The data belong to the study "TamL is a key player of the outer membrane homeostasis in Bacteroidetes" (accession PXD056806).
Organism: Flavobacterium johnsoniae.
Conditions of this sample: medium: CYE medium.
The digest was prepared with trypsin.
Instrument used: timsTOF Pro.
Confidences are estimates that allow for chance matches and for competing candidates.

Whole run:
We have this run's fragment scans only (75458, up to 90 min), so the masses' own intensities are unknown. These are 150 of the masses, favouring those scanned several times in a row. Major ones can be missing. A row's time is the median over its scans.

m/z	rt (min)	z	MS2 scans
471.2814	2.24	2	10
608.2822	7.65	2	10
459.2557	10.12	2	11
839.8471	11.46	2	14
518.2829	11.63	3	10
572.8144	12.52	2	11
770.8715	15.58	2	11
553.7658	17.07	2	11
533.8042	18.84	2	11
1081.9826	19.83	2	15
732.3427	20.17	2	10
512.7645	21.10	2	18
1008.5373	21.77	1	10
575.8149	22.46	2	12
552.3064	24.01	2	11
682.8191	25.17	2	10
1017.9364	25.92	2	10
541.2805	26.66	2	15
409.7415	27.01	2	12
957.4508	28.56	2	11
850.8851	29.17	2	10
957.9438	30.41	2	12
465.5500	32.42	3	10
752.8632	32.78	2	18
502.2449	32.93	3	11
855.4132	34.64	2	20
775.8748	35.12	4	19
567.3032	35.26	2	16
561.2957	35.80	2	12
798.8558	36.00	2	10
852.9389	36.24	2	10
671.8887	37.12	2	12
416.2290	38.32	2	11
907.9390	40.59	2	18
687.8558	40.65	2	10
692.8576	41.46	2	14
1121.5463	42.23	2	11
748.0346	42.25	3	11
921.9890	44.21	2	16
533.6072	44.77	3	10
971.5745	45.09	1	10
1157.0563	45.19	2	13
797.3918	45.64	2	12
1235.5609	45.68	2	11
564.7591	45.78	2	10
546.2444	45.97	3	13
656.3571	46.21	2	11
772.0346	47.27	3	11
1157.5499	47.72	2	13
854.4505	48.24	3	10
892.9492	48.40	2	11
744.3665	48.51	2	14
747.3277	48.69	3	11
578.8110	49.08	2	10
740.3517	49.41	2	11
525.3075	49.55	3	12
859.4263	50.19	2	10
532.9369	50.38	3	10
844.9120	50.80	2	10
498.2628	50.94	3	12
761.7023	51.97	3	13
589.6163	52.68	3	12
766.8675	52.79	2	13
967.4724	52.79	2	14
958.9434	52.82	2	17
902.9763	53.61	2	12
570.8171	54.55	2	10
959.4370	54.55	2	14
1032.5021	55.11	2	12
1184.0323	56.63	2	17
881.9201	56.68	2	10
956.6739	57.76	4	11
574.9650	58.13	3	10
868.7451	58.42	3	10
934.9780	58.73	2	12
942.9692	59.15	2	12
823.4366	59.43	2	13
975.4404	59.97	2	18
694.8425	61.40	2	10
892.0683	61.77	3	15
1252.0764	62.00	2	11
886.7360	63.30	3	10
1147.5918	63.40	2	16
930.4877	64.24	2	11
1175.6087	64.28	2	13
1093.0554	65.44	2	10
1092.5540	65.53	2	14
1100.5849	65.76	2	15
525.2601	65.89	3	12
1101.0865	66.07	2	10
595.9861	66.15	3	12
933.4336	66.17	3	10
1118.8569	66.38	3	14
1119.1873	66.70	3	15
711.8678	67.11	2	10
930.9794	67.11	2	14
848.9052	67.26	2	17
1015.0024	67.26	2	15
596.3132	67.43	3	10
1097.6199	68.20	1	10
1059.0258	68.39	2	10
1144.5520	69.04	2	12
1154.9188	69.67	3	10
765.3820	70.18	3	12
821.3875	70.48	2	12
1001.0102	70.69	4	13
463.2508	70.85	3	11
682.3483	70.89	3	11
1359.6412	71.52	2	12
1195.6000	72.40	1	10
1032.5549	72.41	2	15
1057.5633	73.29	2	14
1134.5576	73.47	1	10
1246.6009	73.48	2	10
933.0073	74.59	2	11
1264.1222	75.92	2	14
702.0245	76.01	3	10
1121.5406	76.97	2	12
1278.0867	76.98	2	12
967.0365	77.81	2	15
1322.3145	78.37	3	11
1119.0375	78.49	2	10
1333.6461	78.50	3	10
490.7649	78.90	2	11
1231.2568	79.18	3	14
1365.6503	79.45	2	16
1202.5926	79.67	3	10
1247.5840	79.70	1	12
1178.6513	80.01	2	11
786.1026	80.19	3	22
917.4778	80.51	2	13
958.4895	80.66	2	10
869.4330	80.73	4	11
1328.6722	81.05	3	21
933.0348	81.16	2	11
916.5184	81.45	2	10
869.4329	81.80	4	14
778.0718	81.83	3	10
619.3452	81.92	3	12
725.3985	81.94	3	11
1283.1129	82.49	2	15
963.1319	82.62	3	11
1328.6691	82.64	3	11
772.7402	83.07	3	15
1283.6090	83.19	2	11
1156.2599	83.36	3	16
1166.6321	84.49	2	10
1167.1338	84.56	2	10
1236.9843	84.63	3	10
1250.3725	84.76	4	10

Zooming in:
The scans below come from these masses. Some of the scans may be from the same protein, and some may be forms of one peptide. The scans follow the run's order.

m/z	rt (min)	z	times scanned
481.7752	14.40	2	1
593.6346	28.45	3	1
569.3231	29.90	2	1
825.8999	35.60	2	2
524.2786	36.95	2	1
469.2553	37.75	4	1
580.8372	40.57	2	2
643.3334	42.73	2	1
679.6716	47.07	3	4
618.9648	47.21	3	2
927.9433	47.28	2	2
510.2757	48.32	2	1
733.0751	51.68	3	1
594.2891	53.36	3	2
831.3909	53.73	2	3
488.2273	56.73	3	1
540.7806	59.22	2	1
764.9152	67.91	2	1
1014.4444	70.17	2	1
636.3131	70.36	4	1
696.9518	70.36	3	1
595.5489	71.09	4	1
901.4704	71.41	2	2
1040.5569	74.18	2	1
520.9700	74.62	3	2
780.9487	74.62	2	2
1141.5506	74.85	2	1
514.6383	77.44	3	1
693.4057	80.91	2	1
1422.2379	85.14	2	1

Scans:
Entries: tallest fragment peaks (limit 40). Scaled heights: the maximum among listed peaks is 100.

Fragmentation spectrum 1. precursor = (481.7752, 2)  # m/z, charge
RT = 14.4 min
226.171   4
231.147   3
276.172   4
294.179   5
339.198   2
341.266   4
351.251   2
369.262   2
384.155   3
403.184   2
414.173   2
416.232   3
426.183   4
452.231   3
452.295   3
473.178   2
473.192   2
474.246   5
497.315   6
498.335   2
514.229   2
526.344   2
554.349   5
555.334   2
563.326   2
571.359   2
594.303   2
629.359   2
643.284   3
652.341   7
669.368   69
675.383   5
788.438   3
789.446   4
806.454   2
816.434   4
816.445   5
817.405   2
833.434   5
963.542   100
Annotation:
294.179 → y2 +FK
806.454 → y7
369.262 → b3 +RIV
497.315 → b4 +Q
554.349 → b5 +G
669.368 → b6 +D
816.434 → b7 +F
276.172 → y2-H2O
788.438 → y7-H2O
351.251 → b3-H2O
652.341 → b6-NH3
341.266 → a3
526.344 → a5
Best match: RIVQGDFK 99%
Protein: Hypothetical lipoprotein (Fjoh_0197, A5FNI4)

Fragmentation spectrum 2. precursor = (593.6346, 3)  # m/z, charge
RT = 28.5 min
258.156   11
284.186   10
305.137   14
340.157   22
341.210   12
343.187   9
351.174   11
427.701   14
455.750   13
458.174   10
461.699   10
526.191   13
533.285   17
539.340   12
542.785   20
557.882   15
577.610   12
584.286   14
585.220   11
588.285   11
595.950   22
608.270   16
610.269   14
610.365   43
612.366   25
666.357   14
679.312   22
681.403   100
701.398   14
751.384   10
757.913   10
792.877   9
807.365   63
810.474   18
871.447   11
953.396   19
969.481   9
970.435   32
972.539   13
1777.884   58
Annotation:
539.340 → y5
610.365 → y6 +A
681.403 → y7 +A
341.210 → y7²⁺
972.539 → y9 +YQ
608.270 → b5
679.312 → b6 +A
340.157 → b6²⁺
807.365 → b7 +Q
970.435 → b8 +Y
953.396 → b8-NH3
Best match: KNSDYAQYQAAIAAHK 90%
Protein: Efflux transporter, RND family, MFP subunit (Fjoh_4286, A5FBW7)

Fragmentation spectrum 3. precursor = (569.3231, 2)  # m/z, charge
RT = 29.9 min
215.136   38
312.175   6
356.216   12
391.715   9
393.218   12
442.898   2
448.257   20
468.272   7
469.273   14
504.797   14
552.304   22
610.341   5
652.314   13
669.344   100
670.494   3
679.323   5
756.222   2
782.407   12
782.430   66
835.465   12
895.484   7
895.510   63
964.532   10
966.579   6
Annotation:
312.175 → y2 +HR
468.272 → y4 +GV
669.344 → y6 +SN
782.430 → y7 +L
391.715 → y7²⁺
895.510 → y8 +L
448.257 → y8²⁺
504.797 → y9²⁺ +I
356.216 → b3 +EIL
652.314 → y6-NH3
215.136 → a2
Best match: EILLSNGVHR 99%
Protein: Probable nicotinate-nucleotide pyrophosphorylase [carboxylating] (Fjoh_3488, A5FE64)

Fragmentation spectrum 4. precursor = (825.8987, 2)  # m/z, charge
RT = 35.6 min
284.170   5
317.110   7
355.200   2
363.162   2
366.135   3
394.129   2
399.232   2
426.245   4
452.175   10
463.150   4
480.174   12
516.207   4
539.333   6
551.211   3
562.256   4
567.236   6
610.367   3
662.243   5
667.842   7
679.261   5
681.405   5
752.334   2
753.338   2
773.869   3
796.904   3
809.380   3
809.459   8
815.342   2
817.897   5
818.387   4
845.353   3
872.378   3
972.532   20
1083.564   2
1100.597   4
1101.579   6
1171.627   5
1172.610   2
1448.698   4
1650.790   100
Compared with scan 2, this peptide measures about 128.10 Da lighter. Shared peaks include scan 2's y5, y6, y7 and y9. Shifted by that mass: that scan's b5 to 480.174 (b4 here), b6 to 551.211 (b5 here), b7 to 679.261 (b6 here).
Annotation:
284.170 → y2 +HK
426.245 → y4 +AA
539.333 → y5 +I
610.367 → y6 +A
681.405 → y7 +A
809.459 → y8 +Q
972.532 → y9 +Y
1100.597 → y10 +Q
1171.627 → y11 +A
667.842 → y12²⁺ +Y
317.110 → b3 +NSD
480.174 → b4 +Y
551.211 → b5 +A
679.261 → b6 +Q
1083.564 → y10-NH3
463.150 → b4-NH3
662.243 → b6-NH3
452.175 → a4
1650.790 → precursor
Best match: NSDYAQYQAAIAAHK 99%
Protein: Efflux transporter, RND family, MFP subunit (Fjoh_4286, A5FBW7)

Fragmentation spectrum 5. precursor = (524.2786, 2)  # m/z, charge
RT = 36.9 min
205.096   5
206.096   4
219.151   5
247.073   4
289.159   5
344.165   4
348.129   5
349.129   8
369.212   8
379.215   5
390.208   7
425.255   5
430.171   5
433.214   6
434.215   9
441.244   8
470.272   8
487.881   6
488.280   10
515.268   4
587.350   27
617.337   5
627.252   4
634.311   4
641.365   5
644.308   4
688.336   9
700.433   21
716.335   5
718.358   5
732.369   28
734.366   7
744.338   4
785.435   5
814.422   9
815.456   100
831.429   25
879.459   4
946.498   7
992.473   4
Annotation:
488.280 → y4
587.350 → y5 +V
700.433 → y6 +I
815.456 → y7 +D
946.498 → y8 +M
688.336 → b6
470.272 → y4-H2O
205.096 → a2
515.268 → precursor-H2O²⁺
247.073 → int. MD
441.244 → int. VQNV
Best match: TMDIVQNVK 99%
Protein: Outer membrane lipoprotein-sorting protein (SAMN05444388_106153, A0A1M5Q2X5)

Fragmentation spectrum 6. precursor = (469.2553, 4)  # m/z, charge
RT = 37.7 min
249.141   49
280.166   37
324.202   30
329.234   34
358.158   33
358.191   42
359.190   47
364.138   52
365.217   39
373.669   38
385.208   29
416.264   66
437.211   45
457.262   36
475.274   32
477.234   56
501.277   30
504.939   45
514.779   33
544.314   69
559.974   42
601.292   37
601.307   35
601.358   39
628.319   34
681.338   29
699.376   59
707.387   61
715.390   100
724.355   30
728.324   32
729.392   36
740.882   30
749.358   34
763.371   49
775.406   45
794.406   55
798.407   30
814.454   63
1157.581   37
Annotation:
715.390 → y6
358.191 → y6²⁺
814.454 → y7 +V
457.262 → y8²⁺ +V
514.779 → y9²⁺ +D
1157.581 → y10 +E
504.939 → y13³⁺ +NKI
358.158 → int. IED
Best match: VVYNKIEDVVNNKPSR 90%
Protein: Uncharacterized protein (Fjoh_0657, A5FM81)

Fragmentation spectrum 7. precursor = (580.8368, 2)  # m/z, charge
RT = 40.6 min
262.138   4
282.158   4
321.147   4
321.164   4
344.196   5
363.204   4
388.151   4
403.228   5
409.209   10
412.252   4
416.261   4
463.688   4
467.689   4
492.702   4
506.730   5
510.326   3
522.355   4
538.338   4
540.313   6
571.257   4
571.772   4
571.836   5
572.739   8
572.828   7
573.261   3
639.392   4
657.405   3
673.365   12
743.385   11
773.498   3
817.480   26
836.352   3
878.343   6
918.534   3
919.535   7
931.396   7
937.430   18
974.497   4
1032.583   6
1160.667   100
Annotation:
262.138 → y2 +DK
409.209 → y3 +F
817.480 → y7
918.534 → y8 +T
1032.583 → y9 +N
344.196 → b3 +KNT
540.313 → b5 +PV
639.392 → b6 +V
571.836 → precursor-H2O²⁺
1160.667 → precursor
Best match: KNTPVVLFDK 99%
Protein: Transcriptional regulator, LacI family (SAMN05444388_101691, A0A1M6QD13)

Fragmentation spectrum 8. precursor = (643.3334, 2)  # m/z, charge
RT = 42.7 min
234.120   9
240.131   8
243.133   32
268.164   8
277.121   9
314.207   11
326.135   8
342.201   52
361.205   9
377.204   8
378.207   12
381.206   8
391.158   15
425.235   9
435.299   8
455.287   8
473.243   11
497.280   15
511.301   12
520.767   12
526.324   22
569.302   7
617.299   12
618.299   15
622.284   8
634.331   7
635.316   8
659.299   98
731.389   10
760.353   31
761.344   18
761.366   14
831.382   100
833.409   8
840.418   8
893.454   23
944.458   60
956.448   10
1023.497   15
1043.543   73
Annotation:
659.299 → y5
760.353 → y6 +T
831.382 → y7 +A
944.458 → y8 +L
1043.543 → y9 +V
243.133 → b2 +IE
342.201 → b3 +V
455.287 → b4 +L
526.324 → b5 +A
314.207 → a3
634.331 → precursor-H2O²⁺
Best match: IEVLATPEEER 99%
Protein: LemA family protein (Fjoh_2124, A5FI19)

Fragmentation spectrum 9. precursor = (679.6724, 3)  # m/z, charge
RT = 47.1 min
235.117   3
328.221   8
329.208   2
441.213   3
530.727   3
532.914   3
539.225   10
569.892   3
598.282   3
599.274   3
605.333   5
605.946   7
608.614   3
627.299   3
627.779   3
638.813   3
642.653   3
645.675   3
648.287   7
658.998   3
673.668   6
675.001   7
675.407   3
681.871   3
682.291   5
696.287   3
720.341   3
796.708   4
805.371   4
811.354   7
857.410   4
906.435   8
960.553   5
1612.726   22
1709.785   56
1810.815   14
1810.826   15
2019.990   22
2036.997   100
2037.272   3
Annotation:
648.287 → y5
811.354 → y6 +Y
539.225 → y8²⁺ +EH
1612.726 → y13
1709.785 → y14 +P
1810.826 → y15 +T
328.221 → b3 +ILT
675.407 → b6 +PHI
960.553 → b9 +LGD
530.727 → y8-NH3²⁺
329.208 → b6-H2O²⁺
673.668 → precursor-H2O³⁺
2036.997 → precursor
Best match: ILTPHILGDEHYNC(cam)AQR 90%
Protein: ATP synthase subunit beta (atpD, A5FLS1)

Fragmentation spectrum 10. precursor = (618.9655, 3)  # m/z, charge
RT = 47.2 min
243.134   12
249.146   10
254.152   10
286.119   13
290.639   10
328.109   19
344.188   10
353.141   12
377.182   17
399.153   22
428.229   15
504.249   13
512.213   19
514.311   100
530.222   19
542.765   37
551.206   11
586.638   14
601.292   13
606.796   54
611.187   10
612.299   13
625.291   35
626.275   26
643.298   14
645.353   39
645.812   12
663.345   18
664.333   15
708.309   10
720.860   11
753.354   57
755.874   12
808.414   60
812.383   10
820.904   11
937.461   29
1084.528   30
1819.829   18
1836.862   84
Annotation:
514.311 → y4
645.353 → y5 +M
808.414 → y6 +Y
937.461 → y7 +E
1084.528 → y8 +F
542.765 → y8²⁺
606.796 → y9²⁺ +Q
663.345 → y10²⁺ +I
755.874 → y12²⁺ +AN
530.222 → b5
643.298 → b6 +I
249.146 → y4-NH3²⁺
328.109 → b3-NH3
399.153 → b4-NH3
512.213 → b5-H2O
625.291 → b6-H2O
626.275 → b6-NH3
753.354 → b7-H2O
Best match: QSEANIQFEYMPNRK 99%
Protein: CarboxypepD_reg-like domain-containing protein (SAMN05444388_101465, A0A1M5GLI3)

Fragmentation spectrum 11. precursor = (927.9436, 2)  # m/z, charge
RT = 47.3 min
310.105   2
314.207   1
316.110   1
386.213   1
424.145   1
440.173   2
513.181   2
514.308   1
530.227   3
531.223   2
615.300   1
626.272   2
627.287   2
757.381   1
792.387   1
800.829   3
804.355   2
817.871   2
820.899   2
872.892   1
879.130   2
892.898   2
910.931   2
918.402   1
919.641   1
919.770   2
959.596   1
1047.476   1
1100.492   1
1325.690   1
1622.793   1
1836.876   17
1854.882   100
Annotation:
514.308 → y4
1325.690 → y10
530.227 → b5
1047.476 → b9
1622.793 → y13-NH3
626.272 → b6-NH3
1854.882 → precursor
Best match: QSEANIQFEYMPNRK 60%
Protein: CarboxypepD_reg-like domain-containing protein (SAMN05444388_101465, A0A1M5GLI3), if the peptide is right

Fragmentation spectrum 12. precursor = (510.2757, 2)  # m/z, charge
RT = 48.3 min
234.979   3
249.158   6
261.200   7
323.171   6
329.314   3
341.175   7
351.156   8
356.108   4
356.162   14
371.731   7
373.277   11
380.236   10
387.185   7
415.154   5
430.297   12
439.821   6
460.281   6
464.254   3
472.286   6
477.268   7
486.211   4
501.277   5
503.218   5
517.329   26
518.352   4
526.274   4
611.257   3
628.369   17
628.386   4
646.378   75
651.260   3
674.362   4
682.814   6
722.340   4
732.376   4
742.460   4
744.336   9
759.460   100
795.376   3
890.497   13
Annotation:
373.277 → y3 +IIK
430.297 → y4 +G
517.329 → y5 +S
646.378 → y6 +E
759.460 → y7 +L
380.236 → y7²⁺
890.497 → y8 +M
503.218 → b4
628.369 → y6-H2O
356.162 → b3-H2O
501.277 → precursor-H2O²⁺
387.185 → int. LESG
Best match: EMLESGIIK 99%
Protein: ATP synthase subunit beta (atpD, A5FLS1)

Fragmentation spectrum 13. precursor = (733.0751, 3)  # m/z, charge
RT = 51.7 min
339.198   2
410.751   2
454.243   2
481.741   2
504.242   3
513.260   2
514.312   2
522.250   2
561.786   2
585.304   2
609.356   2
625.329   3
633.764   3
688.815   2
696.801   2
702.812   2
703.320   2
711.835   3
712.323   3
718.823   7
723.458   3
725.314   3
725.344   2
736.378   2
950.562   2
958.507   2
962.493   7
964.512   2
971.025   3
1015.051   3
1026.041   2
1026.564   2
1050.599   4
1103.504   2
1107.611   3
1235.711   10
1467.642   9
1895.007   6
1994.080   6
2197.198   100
Annotation:
962.493 → y10
481.741 → y10²⁺
723.458 → b7
410.751 → b8²⁺ +P
1050.599 → b10 +ET
1107.611 → b11 +G
1235.711 → b12 +K
1895.007 → b19
1994.080 → b20 +V
1026.041 → b21²⁺ +G
339.198 → b4-H2O
609.356 → b12-H2O²⁺
2197.198 → precursor
Best match: GISVRPLPETGKPEGFTGAVGK 90%
Protein: Oxygen tolerance (SAMN05444388_10993, A0A1M5S1N8)

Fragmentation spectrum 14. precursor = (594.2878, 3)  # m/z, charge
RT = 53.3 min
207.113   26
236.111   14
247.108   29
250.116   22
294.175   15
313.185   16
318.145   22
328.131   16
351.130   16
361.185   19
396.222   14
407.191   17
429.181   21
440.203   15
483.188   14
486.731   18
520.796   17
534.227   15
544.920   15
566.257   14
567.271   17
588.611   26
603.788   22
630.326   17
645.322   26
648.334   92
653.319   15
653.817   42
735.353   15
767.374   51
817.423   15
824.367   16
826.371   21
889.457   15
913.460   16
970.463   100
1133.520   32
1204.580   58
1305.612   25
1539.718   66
Annotation:
294.175 → y2 +FK
970.463 → y8
1133.520 → y9 +Y
567.271 → y9²⁺
1204.580 → y10 +A
1305.612 → y11 +T
653.319 → y11²⁺
1539.718 → y13 +AY
313.185 → b3 +LQA
648.334 → b6 +YTA
630.326 → b6-H2O
588.611 → precursor-NH3³⁺
407.191 → int. AYTA
483.188 → int. YGFD
Best match: LQAYTAYGFDDNKFK 99%
Protein: CarboxypepD_reg-like domain-containing protein (SAMN05444388_101465, A0A1M5GLI3)

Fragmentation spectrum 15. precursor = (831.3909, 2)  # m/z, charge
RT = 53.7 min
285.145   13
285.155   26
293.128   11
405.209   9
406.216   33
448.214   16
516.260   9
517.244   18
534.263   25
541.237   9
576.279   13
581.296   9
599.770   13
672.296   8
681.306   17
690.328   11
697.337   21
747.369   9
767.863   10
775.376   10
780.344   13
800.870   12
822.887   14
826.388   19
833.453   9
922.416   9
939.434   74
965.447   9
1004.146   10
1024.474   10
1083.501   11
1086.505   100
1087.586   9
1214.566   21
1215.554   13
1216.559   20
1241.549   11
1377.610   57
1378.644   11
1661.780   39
Annotation:
406.216 → y3 +MQK
534.263 → y4 +Q
697.337 → y5 +Y
939.434 → y7 +NQ
1086.505 → y8 +F
1214.566 → y9 +Q
1377.610 → y10 +Y
285.155 → b3 +NGL
448.214 → b4 +Y
576.279 → b5 +Q
965.447 → b8 +FNQ
516.260 → y4-H2O
517.244 → y4-NH3
922.416 → y7-NH3
822.887 → precursor-NH3²⁺
1661.780 → precursor
Best match: NGLYQFNQYQMQK 99%
Protein: CarboxypepD_reg-like domain-containing protein (SAMN05444388_101465, A0A1M5GLI3)

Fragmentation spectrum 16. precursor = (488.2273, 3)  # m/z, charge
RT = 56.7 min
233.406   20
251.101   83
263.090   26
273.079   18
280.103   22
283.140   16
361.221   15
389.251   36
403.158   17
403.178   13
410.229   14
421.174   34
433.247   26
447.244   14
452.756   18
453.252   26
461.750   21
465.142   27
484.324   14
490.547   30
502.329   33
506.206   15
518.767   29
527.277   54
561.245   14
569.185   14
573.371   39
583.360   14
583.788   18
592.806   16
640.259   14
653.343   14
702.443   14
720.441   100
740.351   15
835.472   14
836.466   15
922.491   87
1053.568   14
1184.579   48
Annotation:
389.251 → y3 +NKK
502.329 → y4 +L
573.371 → y5 +A
720.441 → y6 +F
835.472 → y7 +D
922.491 → y8 +S
461.750 → y8²⁺
527.277 → y9²⁺ +M
1184.579 → y10 +M
484.324 → y4-H2O
452.756 → y8-H2O²⁺
518.767 → y9-NH3²⁺
583.788 → y10-H2O²⁺
251.101 → a2
263.090 → int. MM
421.174 → int. SDFA
Best match: DYMMSDFALNKK 99%
Protein: CarboxypepD_reg-like domain-containing protein (SAMN05444388_101465, A0A1M5GLI3)

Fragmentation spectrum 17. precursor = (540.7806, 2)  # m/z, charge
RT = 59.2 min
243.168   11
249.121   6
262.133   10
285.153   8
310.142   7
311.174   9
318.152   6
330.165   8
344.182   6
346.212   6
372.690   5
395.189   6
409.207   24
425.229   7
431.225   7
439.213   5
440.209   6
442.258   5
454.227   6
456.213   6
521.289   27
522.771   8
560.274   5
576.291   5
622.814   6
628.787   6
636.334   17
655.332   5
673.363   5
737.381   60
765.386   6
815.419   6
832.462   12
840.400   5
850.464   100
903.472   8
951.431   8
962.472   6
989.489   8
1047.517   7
Annotation:
409.207 → y3 +FDK
636.334 → y5 +NL
737.381 → y6 +T
850.464 → y7 +I
344.182 → b3 +TEI
832.462 → y7-H2O
962.472 → y8-NH3
655.332 → b6-NH3
Best match: TEITNLFDK 99%
Protein: Uncharacterized protein (Fjoh_0657, A5FM81)

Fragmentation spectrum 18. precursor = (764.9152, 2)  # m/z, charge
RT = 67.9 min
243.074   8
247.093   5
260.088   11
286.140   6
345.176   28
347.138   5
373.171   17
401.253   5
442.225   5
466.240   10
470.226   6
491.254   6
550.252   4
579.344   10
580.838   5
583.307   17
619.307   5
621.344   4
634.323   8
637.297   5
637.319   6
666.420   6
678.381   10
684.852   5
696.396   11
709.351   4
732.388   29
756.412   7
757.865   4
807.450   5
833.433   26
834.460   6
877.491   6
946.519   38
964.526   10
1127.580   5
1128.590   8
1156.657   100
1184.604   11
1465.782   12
Annotation:
491.254 → y4
619.307 → y5 +Q
732.388 → y6 +I
833.433 → y7 +T
946.519 → y8 +L
1156.657 → y10 +PL
260.088 → b3 +GSD
373.171 → b4 +L
470.226 → b5 +P
583.307 → b6 +L
696.396 → b7 +L
345.176 → y3-NH3
678.381 → b7-H2O
756.412 → precursor-NH3²⁺
666.420 → int. PLLTIQ
Best match: GSDLPLLTIQEQSK 99%
Protein: Efflux transporter, RND family, MFP subunit (Fjoh_4286, A5FBW7)
Apparently also in the isolation window: NMTGYSANLISGFR, 2+, precursor 765.87. Ions: b3 347.138, y4 466.240, y8 877.491, y9 964.526, y10 1127.580, y11 1184.604

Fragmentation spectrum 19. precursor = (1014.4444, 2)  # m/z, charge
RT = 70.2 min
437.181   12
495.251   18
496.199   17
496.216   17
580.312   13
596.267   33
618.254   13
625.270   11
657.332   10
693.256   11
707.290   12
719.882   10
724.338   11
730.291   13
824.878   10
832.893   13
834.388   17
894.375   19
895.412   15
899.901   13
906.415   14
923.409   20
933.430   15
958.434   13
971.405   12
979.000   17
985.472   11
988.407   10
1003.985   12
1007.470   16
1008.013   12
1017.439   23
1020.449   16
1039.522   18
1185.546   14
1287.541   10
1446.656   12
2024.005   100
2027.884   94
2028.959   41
Annotation:
596.267 → y4
724.338 → y5 +Q
1185.546 → y9
1446.656 → y11 +FN
971.405 → b8
707.290 → y5-NH3
1287.541 → b11-NH3
2027.884 → precursor
Best match: MSFESFNQYAVQEYER 90%
Protein: Alkyl hydroperoxide reductase/ Thiol specific antioxidant/ Mal allergen (Fjoh_1249, A5FKJ3)

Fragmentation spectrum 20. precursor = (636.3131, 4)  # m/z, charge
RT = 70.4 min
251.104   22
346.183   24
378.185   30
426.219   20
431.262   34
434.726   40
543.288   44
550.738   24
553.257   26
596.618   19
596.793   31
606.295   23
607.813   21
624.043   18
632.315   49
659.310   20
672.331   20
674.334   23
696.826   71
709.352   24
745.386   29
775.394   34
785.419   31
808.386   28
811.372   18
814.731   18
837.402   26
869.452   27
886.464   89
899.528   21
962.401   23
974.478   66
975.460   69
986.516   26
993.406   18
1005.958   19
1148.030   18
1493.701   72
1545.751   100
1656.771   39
Annotation:
431.262 → y4
709.352 → y6 +YD
837.402 → y7 +Q
974.478 → y8 +H
596.793 → y10²⁺ +FA
632.315 → y11²⁺ +A
696.826 → y12²⁺ +E
1493.701 → y13 +T
1656.771 → y14 +Y
886.464 → b8
378.185 → b7-H2O²⁺
434.726 → b8-H2O²⁺
Best match: TGTDRIELYTEAFAHQYDLGNK 90%
Protein: Pyridoxine 5'-phosphate synthase (pdxJ, A5FJ95)

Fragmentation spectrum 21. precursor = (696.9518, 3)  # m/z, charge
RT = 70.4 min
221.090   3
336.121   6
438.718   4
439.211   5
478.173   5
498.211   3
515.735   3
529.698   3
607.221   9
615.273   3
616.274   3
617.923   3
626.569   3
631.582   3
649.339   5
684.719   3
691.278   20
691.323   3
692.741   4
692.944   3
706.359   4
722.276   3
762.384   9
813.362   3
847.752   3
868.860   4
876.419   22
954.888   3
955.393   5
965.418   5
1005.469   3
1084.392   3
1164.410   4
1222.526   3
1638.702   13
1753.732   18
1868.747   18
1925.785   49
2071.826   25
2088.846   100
Annotation:
762.384 → y7
876.419 → y8 +N
438.718 → y8²⁺
1005.469 → y9 +E
1638.702 → y14
1753.732 → y15 +D
1868.747 → y16 +D
1925.785 → y17 +G
221.090 → b2 +YG
336.121 → b3 +D
1084.392 → b9
607.221 → b10²⁺ +E
692.741 → b12²⁺ +NG
868.860 → y15-NH3²⁺
954.888 → y17-NH3²⁺
691.278 → precursor-NH3³⁺
2088.846 → precursor
955.393 → y17-NH3²⁺+i
Best match: YGDDFMHSMENGGWDLSK 90%
Protein: ATP synthase subunit beta (atpD, A5FLS1)

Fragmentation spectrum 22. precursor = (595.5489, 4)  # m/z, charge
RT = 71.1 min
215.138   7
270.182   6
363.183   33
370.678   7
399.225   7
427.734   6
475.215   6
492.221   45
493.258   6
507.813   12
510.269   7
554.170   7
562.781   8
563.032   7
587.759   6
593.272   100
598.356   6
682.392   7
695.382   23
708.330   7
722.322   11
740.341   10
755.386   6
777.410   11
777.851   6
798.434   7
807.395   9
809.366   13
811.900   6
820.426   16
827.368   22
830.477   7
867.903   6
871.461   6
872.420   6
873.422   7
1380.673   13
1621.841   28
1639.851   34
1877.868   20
Annotation:
363.183 → y3 +GMR
492.221 → y4 +E
593.272 → y5 +T
740.341 → y6 +F
370.678 → y6²⁺
827.368 → y7 +S
507.813 → b9²⁺
695.382 → b12²⁺ +PDY
1639.851 → b14 +YS
820.426 → b14²⁺
722.322 → y6-H2O
809.366 → y7-H2O
1877.868 → y16-H2O
1621.841 → b14-H2O
811.900 → b14-NH3²⁺
Best match: IKIEGAVFRPDYYSFTEGMR 90%
Protein: Polysaccharide export protein (Fjoh_0353, A5FN31)

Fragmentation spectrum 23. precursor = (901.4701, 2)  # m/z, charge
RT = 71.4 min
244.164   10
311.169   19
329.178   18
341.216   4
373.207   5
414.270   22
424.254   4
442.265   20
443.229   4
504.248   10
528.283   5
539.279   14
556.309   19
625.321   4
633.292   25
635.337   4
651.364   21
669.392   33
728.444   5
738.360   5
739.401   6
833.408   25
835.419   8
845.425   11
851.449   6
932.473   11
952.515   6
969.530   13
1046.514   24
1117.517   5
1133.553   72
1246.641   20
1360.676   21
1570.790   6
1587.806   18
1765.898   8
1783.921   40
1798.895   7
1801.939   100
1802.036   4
Annotation:
244.164 → y2 +PK
373.207 → y3 +E
504.248 → y4 +M
633.292 → y5 +E
833.408 → y7 +SI
932.473 → y8 +V
1046.514 → y9 +N
1133.553 → y10 +S
1246.641 → y11 +L
1360.676 → y12 +N
1587.806 → y14 +NI
329.178 → b3 +LTN
442.265 → b4 +I
556.309 → b5 +N
669.392 → b6 +L
969.530 → b9 +SNV
1570.790 → y14-NH3
311.169 → b3-H2O
424.254 → b4-H2O
539.279 → b5-NH3
739.401 → b7-NH3
952.515 → b9-NH3
414.270 → a4
1801.939 → precursor
341.216 → int. INL
Best match: LTNINLSNVSIEMEPK 99%
Protein: CarboxypepD_reg-like domain-containing protein (SAMN05444388_101465, A0A1M5GLI3)

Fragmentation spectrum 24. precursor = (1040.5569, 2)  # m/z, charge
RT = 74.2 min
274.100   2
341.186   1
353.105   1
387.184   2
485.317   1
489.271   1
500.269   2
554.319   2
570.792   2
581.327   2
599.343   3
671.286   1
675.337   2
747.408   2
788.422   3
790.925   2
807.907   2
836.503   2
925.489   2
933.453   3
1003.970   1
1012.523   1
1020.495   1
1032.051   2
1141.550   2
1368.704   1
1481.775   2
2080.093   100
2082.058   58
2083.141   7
Annotation:
489.271 → y4
675.337 → y6 +GE
788.422 → y7 +I
925.489 → y8 +H
1012.523 → y9 +S
570.792 → y10²⁺ +Q
1368.704 → y12 +EV
1481.775 → y13 +L
790.925 → y14²⁺ +V
274.100 → b3 +DGT
387.184 → b4 +L
500.269 → b5 +L
599.343 → b6 +V
581.327 → b6-H2O
1032.051 → precursor-NH3²⁺
2080.093 → precursor
Best match: DGTLLVLEVQSHIGENTVR 90%
Protein: ATP synthase subunit beta (atpD, A5FLS1)

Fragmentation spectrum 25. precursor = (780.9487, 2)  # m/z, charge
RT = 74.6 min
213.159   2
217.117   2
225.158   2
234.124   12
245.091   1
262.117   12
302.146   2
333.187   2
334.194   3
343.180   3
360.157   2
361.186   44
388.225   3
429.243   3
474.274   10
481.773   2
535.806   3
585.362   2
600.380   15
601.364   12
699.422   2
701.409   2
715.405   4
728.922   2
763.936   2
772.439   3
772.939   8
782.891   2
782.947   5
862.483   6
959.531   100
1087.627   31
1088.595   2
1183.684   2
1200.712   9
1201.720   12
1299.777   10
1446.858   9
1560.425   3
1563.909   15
Annotation:
388.225 → y3 +NVR
600.380 → y5 +VI
715.405 → y6 +D
862.483 → y7 +F
959.531 → y8 +P
1087.627 → y9 +K
1200.712 → y10 +L
1299.777 → y11 +V
1446.858 → y12 +F
262.117 → b2 +NF
361.186 → b3 +V
474.274 → b4 +L
699.422 → b6 +KP
535.806 → y9-NH3²⁺
1183.684 → y10-NH3
245.091 → b2-NH3
343.180 → b3-H2O
234.124 → a2
333.187 → a3
772.439 → precursor-NH3²⁺
213.159 → int. VL
360.157 → int. PFD
1201.720 → y10+i
Best match: NFVLKPFDVINVR 99%
Protein: Polysaccharide export protein (Fjoh_0353, A5FN31)

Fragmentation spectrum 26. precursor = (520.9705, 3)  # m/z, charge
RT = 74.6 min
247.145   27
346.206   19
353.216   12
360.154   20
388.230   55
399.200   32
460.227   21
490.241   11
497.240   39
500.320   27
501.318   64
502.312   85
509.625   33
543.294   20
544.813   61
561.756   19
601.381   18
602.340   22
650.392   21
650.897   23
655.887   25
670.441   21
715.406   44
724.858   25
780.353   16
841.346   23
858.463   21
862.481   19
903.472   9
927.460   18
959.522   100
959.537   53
Same neutral mass as scan 25, at another charge and at about the same time. Shared peaks include scan 25's y3, y6, y7 and y8.
Annotation:
388.230 → y3 +NVR
501.318 → y4 +I
715.406 → y6 +DV
862.481 → y7 +F
959.537 → y8 +P
650.392 → y11²⁺ +VLK
360.154 → int. PFD
650.897 → y11²⁺+i
Best match: NFVLKPFDVINVR 99%
Protein: Polysaccharide export protein (Fjoh_0353, A5FN31)

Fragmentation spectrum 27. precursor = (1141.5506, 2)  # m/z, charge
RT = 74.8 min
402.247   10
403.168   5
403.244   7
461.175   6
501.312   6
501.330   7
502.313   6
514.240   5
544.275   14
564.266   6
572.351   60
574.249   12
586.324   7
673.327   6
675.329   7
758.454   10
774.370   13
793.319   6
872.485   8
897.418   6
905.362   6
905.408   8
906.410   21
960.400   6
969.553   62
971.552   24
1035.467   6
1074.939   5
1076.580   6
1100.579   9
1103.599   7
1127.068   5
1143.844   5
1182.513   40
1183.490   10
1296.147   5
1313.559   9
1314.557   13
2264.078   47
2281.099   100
Annotation:
402.247 → y3 +NLR
501.312 → y4 +V
572.351 → y5 +A
758.454 → y7 +SV
872.485 → y8 +N
969.553 → y9 +P
1100.579 → y10 +M
1035.467 → y18²⁺
544.275 → b5
673.327 → b6 +E
774.370 → b7 +T
905.408 → b8 +M
1182.513 → b10 +NY
1313.559 → b11 +M
1314.557 → b11+i
Best match: VIEMAETMNYMPNSVAVNLR 99%
Protein: Transcriptional regulator, LacI family (SAMN05444388_101691, A0A1M6QD13)

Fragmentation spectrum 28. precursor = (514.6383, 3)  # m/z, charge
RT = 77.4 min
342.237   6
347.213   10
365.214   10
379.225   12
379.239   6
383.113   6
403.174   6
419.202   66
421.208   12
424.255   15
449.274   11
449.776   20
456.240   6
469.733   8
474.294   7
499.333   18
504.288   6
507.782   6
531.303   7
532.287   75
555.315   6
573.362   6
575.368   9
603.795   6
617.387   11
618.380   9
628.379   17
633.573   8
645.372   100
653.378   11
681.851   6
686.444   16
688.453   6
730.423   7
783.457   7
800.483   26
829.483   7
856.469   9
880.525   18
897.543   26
Annotation:
474.294 → y4
573.362 → y5 +V
686.444 → y6 +L
800.483 → y7 +N
897.543 → y8 +P
449.274 → y8²⁺
419.202 → b3 +RFD
532.287 → b4 +L
645.372 → b5 +I
856.469 → b7 +PN
783.457 → y7-NH3
880.525 → y8-NH3
424.255 → int. PNLV
Best match: RFDLIPNLVEVVK 99%
Protein: LemA family protein (Fjoh_2124, A5FI19)

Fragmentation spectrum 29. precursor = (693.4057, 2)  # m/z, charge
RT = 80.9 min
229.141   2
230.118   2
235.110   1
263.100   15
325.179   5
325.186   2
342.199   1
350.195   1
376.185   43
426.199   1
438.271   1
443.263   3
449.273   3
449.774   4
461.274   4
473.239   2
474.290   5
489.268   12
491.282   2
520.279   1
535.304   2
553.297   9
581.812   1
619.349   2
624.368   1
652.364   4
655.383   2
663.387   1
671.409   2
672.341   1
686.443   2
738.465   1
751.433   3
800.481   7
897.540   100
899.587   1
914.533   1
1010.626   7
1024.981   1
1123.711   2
Against scan 28, this peptide measures about 156.10 Da lighter. Shared peaks include scan 28's y4, y6, y7, y8 and y8²⁺. Moved by the same mass: that scan's b3 to 263.100 (b2 here), b4 to 376.185 (b3 here), b5 to 489.268 (b4 here).
Annotation:
474.290 → y4
686.443 → y6 +LV
800.481 → y7 +N
897.540 → y8 +P
449.273 → y8²⁺
1010.626 → y9 +I
1123.711 → y10 +L
263.100 → b2 +FD
376.185 → b3 +L
489.268 → b4 +I
235.110 → a2
461.274 → a4
325.186 → int. IPN
342.199 → int. DLI
438.271 → int. LIPN
553.297 → int. PNLVE
652.364 → int. PNLVEV
Best match: FDLIPNLVEVVK 99%
Protein: LemA family protein (Fjoh_2124, A5FI19)

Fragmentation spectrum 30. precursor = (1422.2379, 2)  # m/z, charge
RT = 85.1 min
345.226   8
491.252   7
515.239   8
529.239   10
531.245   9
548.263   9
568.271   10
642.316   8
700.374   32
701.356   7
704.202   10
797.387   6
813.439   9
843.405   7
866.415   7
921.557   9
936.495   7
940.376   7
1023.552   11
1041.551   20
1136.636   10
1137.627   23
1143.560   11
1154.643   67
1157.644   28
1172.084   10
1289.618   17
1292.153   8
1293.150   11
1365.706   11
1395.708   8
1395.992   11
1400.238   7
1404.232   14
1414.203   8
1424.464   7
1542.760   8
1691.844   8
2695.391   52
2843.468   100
Annotation:
700.374 → b6
813.439 → b7 +L
1041.551 → b9 +VE
1023.552 → b9-H2O
2843.468 → precursor
Best match: FDLIPNLVEVVKQYTN(deam)YEQSTLTK 20%; FDLIPNLVEVVKQ(deam)YTNYEQSTLTK 10%; FDLIPNLVEVVKQYTNYEQ(deam)STLTK 10%
Protein: LemA family protein (Fjoh_2124, A5FI19), if the peptide is right

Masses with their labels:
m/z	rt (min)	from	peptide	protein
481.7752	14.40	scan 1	RIVQGDFK	Hypothetical lipoprotein (A5FNI4)
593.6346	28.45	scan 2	KNSDYAQYQAAIAAHK	Efflux transporter, RND family, MFP subunit (A5FBW7)
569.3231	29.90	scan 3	EILLSNGVHR	Probable nicotinate-nucleotide pyrophosphorylase [carboxylating] (A5FE64)
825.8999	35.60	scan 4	NSDYAQYQAAIAAHK	Efflux transporter, RND family, MFP subunit (A5FBW7)
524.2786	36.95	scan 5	TMDIVQNVK	Outer membrane lipoprotein-sorting protein (A0A1M5Q2X5)
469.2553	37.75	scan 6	VVYNKIEDVVNNKPSR	Uncharacterized protein (A5FM81)
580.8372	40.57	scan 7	KNTPVVLFDK	Transcriptional regulator, LacI family (A0A1M6QD13)
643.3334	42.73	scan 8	IEVLATPEEER	LemA family protein (A5FI19)
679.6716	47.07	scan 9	ILTPHILGDEHYNC(cam)AQR	atpD
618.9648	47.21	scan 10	QSEANIQFEYMPNRK	CarboxypepD_reg-like domain-containing protein (A0A1M5GLI3)
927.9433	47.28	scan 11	QSEANIQFEYMPNRK (uncertain)	CarboxypepD_reg-like domain-containing protein (A0A1M5GLI3), if the peptide is right
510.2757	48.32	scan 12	EMLESGIIK	atpD
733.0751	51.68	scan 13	GISVRPLPETGKPEGFTGAVGK	Oxygen tolerance (A0A1M5S1N8)
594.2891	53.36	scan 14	LQAYTAYGFDDNKFK	CarboxypepD_reg-like domain-containing protein (A0A1M5GLI3)
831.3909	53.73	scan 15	NGLYQFNQYQMQK	CarboxypepD_reg-like domain-containing protein (A0A1M5GLI3)
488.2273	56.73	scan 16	DYMMSDFALNKK	CarboxypepD_reg-like domain-containing protein (A0A1M5GLI3)
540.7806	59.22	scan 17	TEITNLFDK	Uncharacterized protein (A5FM81)
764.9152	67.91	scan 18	GSDLPLLTIQEQSK	Efflux transporter, RND family, MFP subunit (A5FBW7)
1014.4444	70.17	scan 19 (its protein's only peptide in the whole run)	MSFESFNQYAVQEYER	Alkyl hydroperoxide reductase/ Thiol specific antioxidant/ Mal allergen (A5FKJ3) (rests on one peptide)
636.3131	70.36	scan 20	TGTDRIELYTEAFAHQYDLGNK	pdxJ
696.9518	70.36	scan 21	YGDDFMHSMENGGWDLSK	atpD
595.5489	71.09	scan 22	IKIEGAVFRPDYYSFTEGMR	Polysaccharide export protein (A5FN31)
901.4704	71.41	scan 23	LTNINLSNVSIEMEPK	CarboxypepD_reg-like domain-containing protein (A0A1M5GLI3)
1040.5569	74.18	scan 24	DGTLLVLEVQSHIGENTVR	atpD
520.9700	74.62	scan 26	NFVLKPFDVINVR	Polysaccharide export protein (A5FN31)
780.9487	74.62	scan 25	NFVLKPFDVINVR	Polysaccharide export protein (A5FN31)
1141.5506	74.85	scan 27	VIEMAETMNYMPNSVAVNLR	Transcriptional regulator, LacI family (A0A1M6QD13)
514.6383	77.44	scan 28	RFDLIPNLVEVVK	LemA family protein (A5FI19)
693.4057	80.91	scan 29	FDLIPNLVEVVK	LemA family protein (A5FI19)
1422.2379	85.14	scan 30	FDLIPNLVEVVKQYTN(deam)YEQSTLTK (only a guess)	LemA family protein (A5FI19), if the peptide is right

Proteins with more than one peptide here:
- Scans 2, 4 and 18: 3 peptides of Efflux transporter, RND family, MFP subunit (Fjoh_4286, A5FBW7). These scans cover residues 148-163 and 199-212 of its 361 residues.
- Scans 6 and 17: 2 peptides of Uncharacterized protein (Fjoh_0657, A5FM81). These scans cover residues 74-89 and 121-129 of its 316 residues.
- Scans 7 and 27: 2 peptides of Transcriptional regulator, LacI family (SAMN05444388_101691, A0A1M6QD13). These scans cover residues 38-57 and 141-150 of its 341 residues.
- Scans 8, 28 and 29: 3 peptides of LemA family protein (Fjoh_2124, A5FI19). These scans cover residues 43-55 and 164-174 of its 185 residues. Scan 30 may belong here too.
- Scans 9, 12, 21 and 24: 4 peptides of ATP synthase subunit beta (atpD, A5FLS1). These scans cover residues 40-58, 200-226 and 383-399 of its 503 residues.
- Scans 10, 14, 15, 16 and 23: 5 peptides of CarboxypepD_reg-like domain-containing protein (SAMN05444388_101465, A0A1M5GLI3). These scans cover residues 141-153, 351-362, 492-506, 563-578 and 623-637 of its 841 residues. Scan 11 may belong here too.
- Scans 22, 25 and 26: 2 peptides of Polysaccharide export protein (Fjoh_0353, A5FN31). These scans cover residues 403-422 and 568-580 of its 830 residues.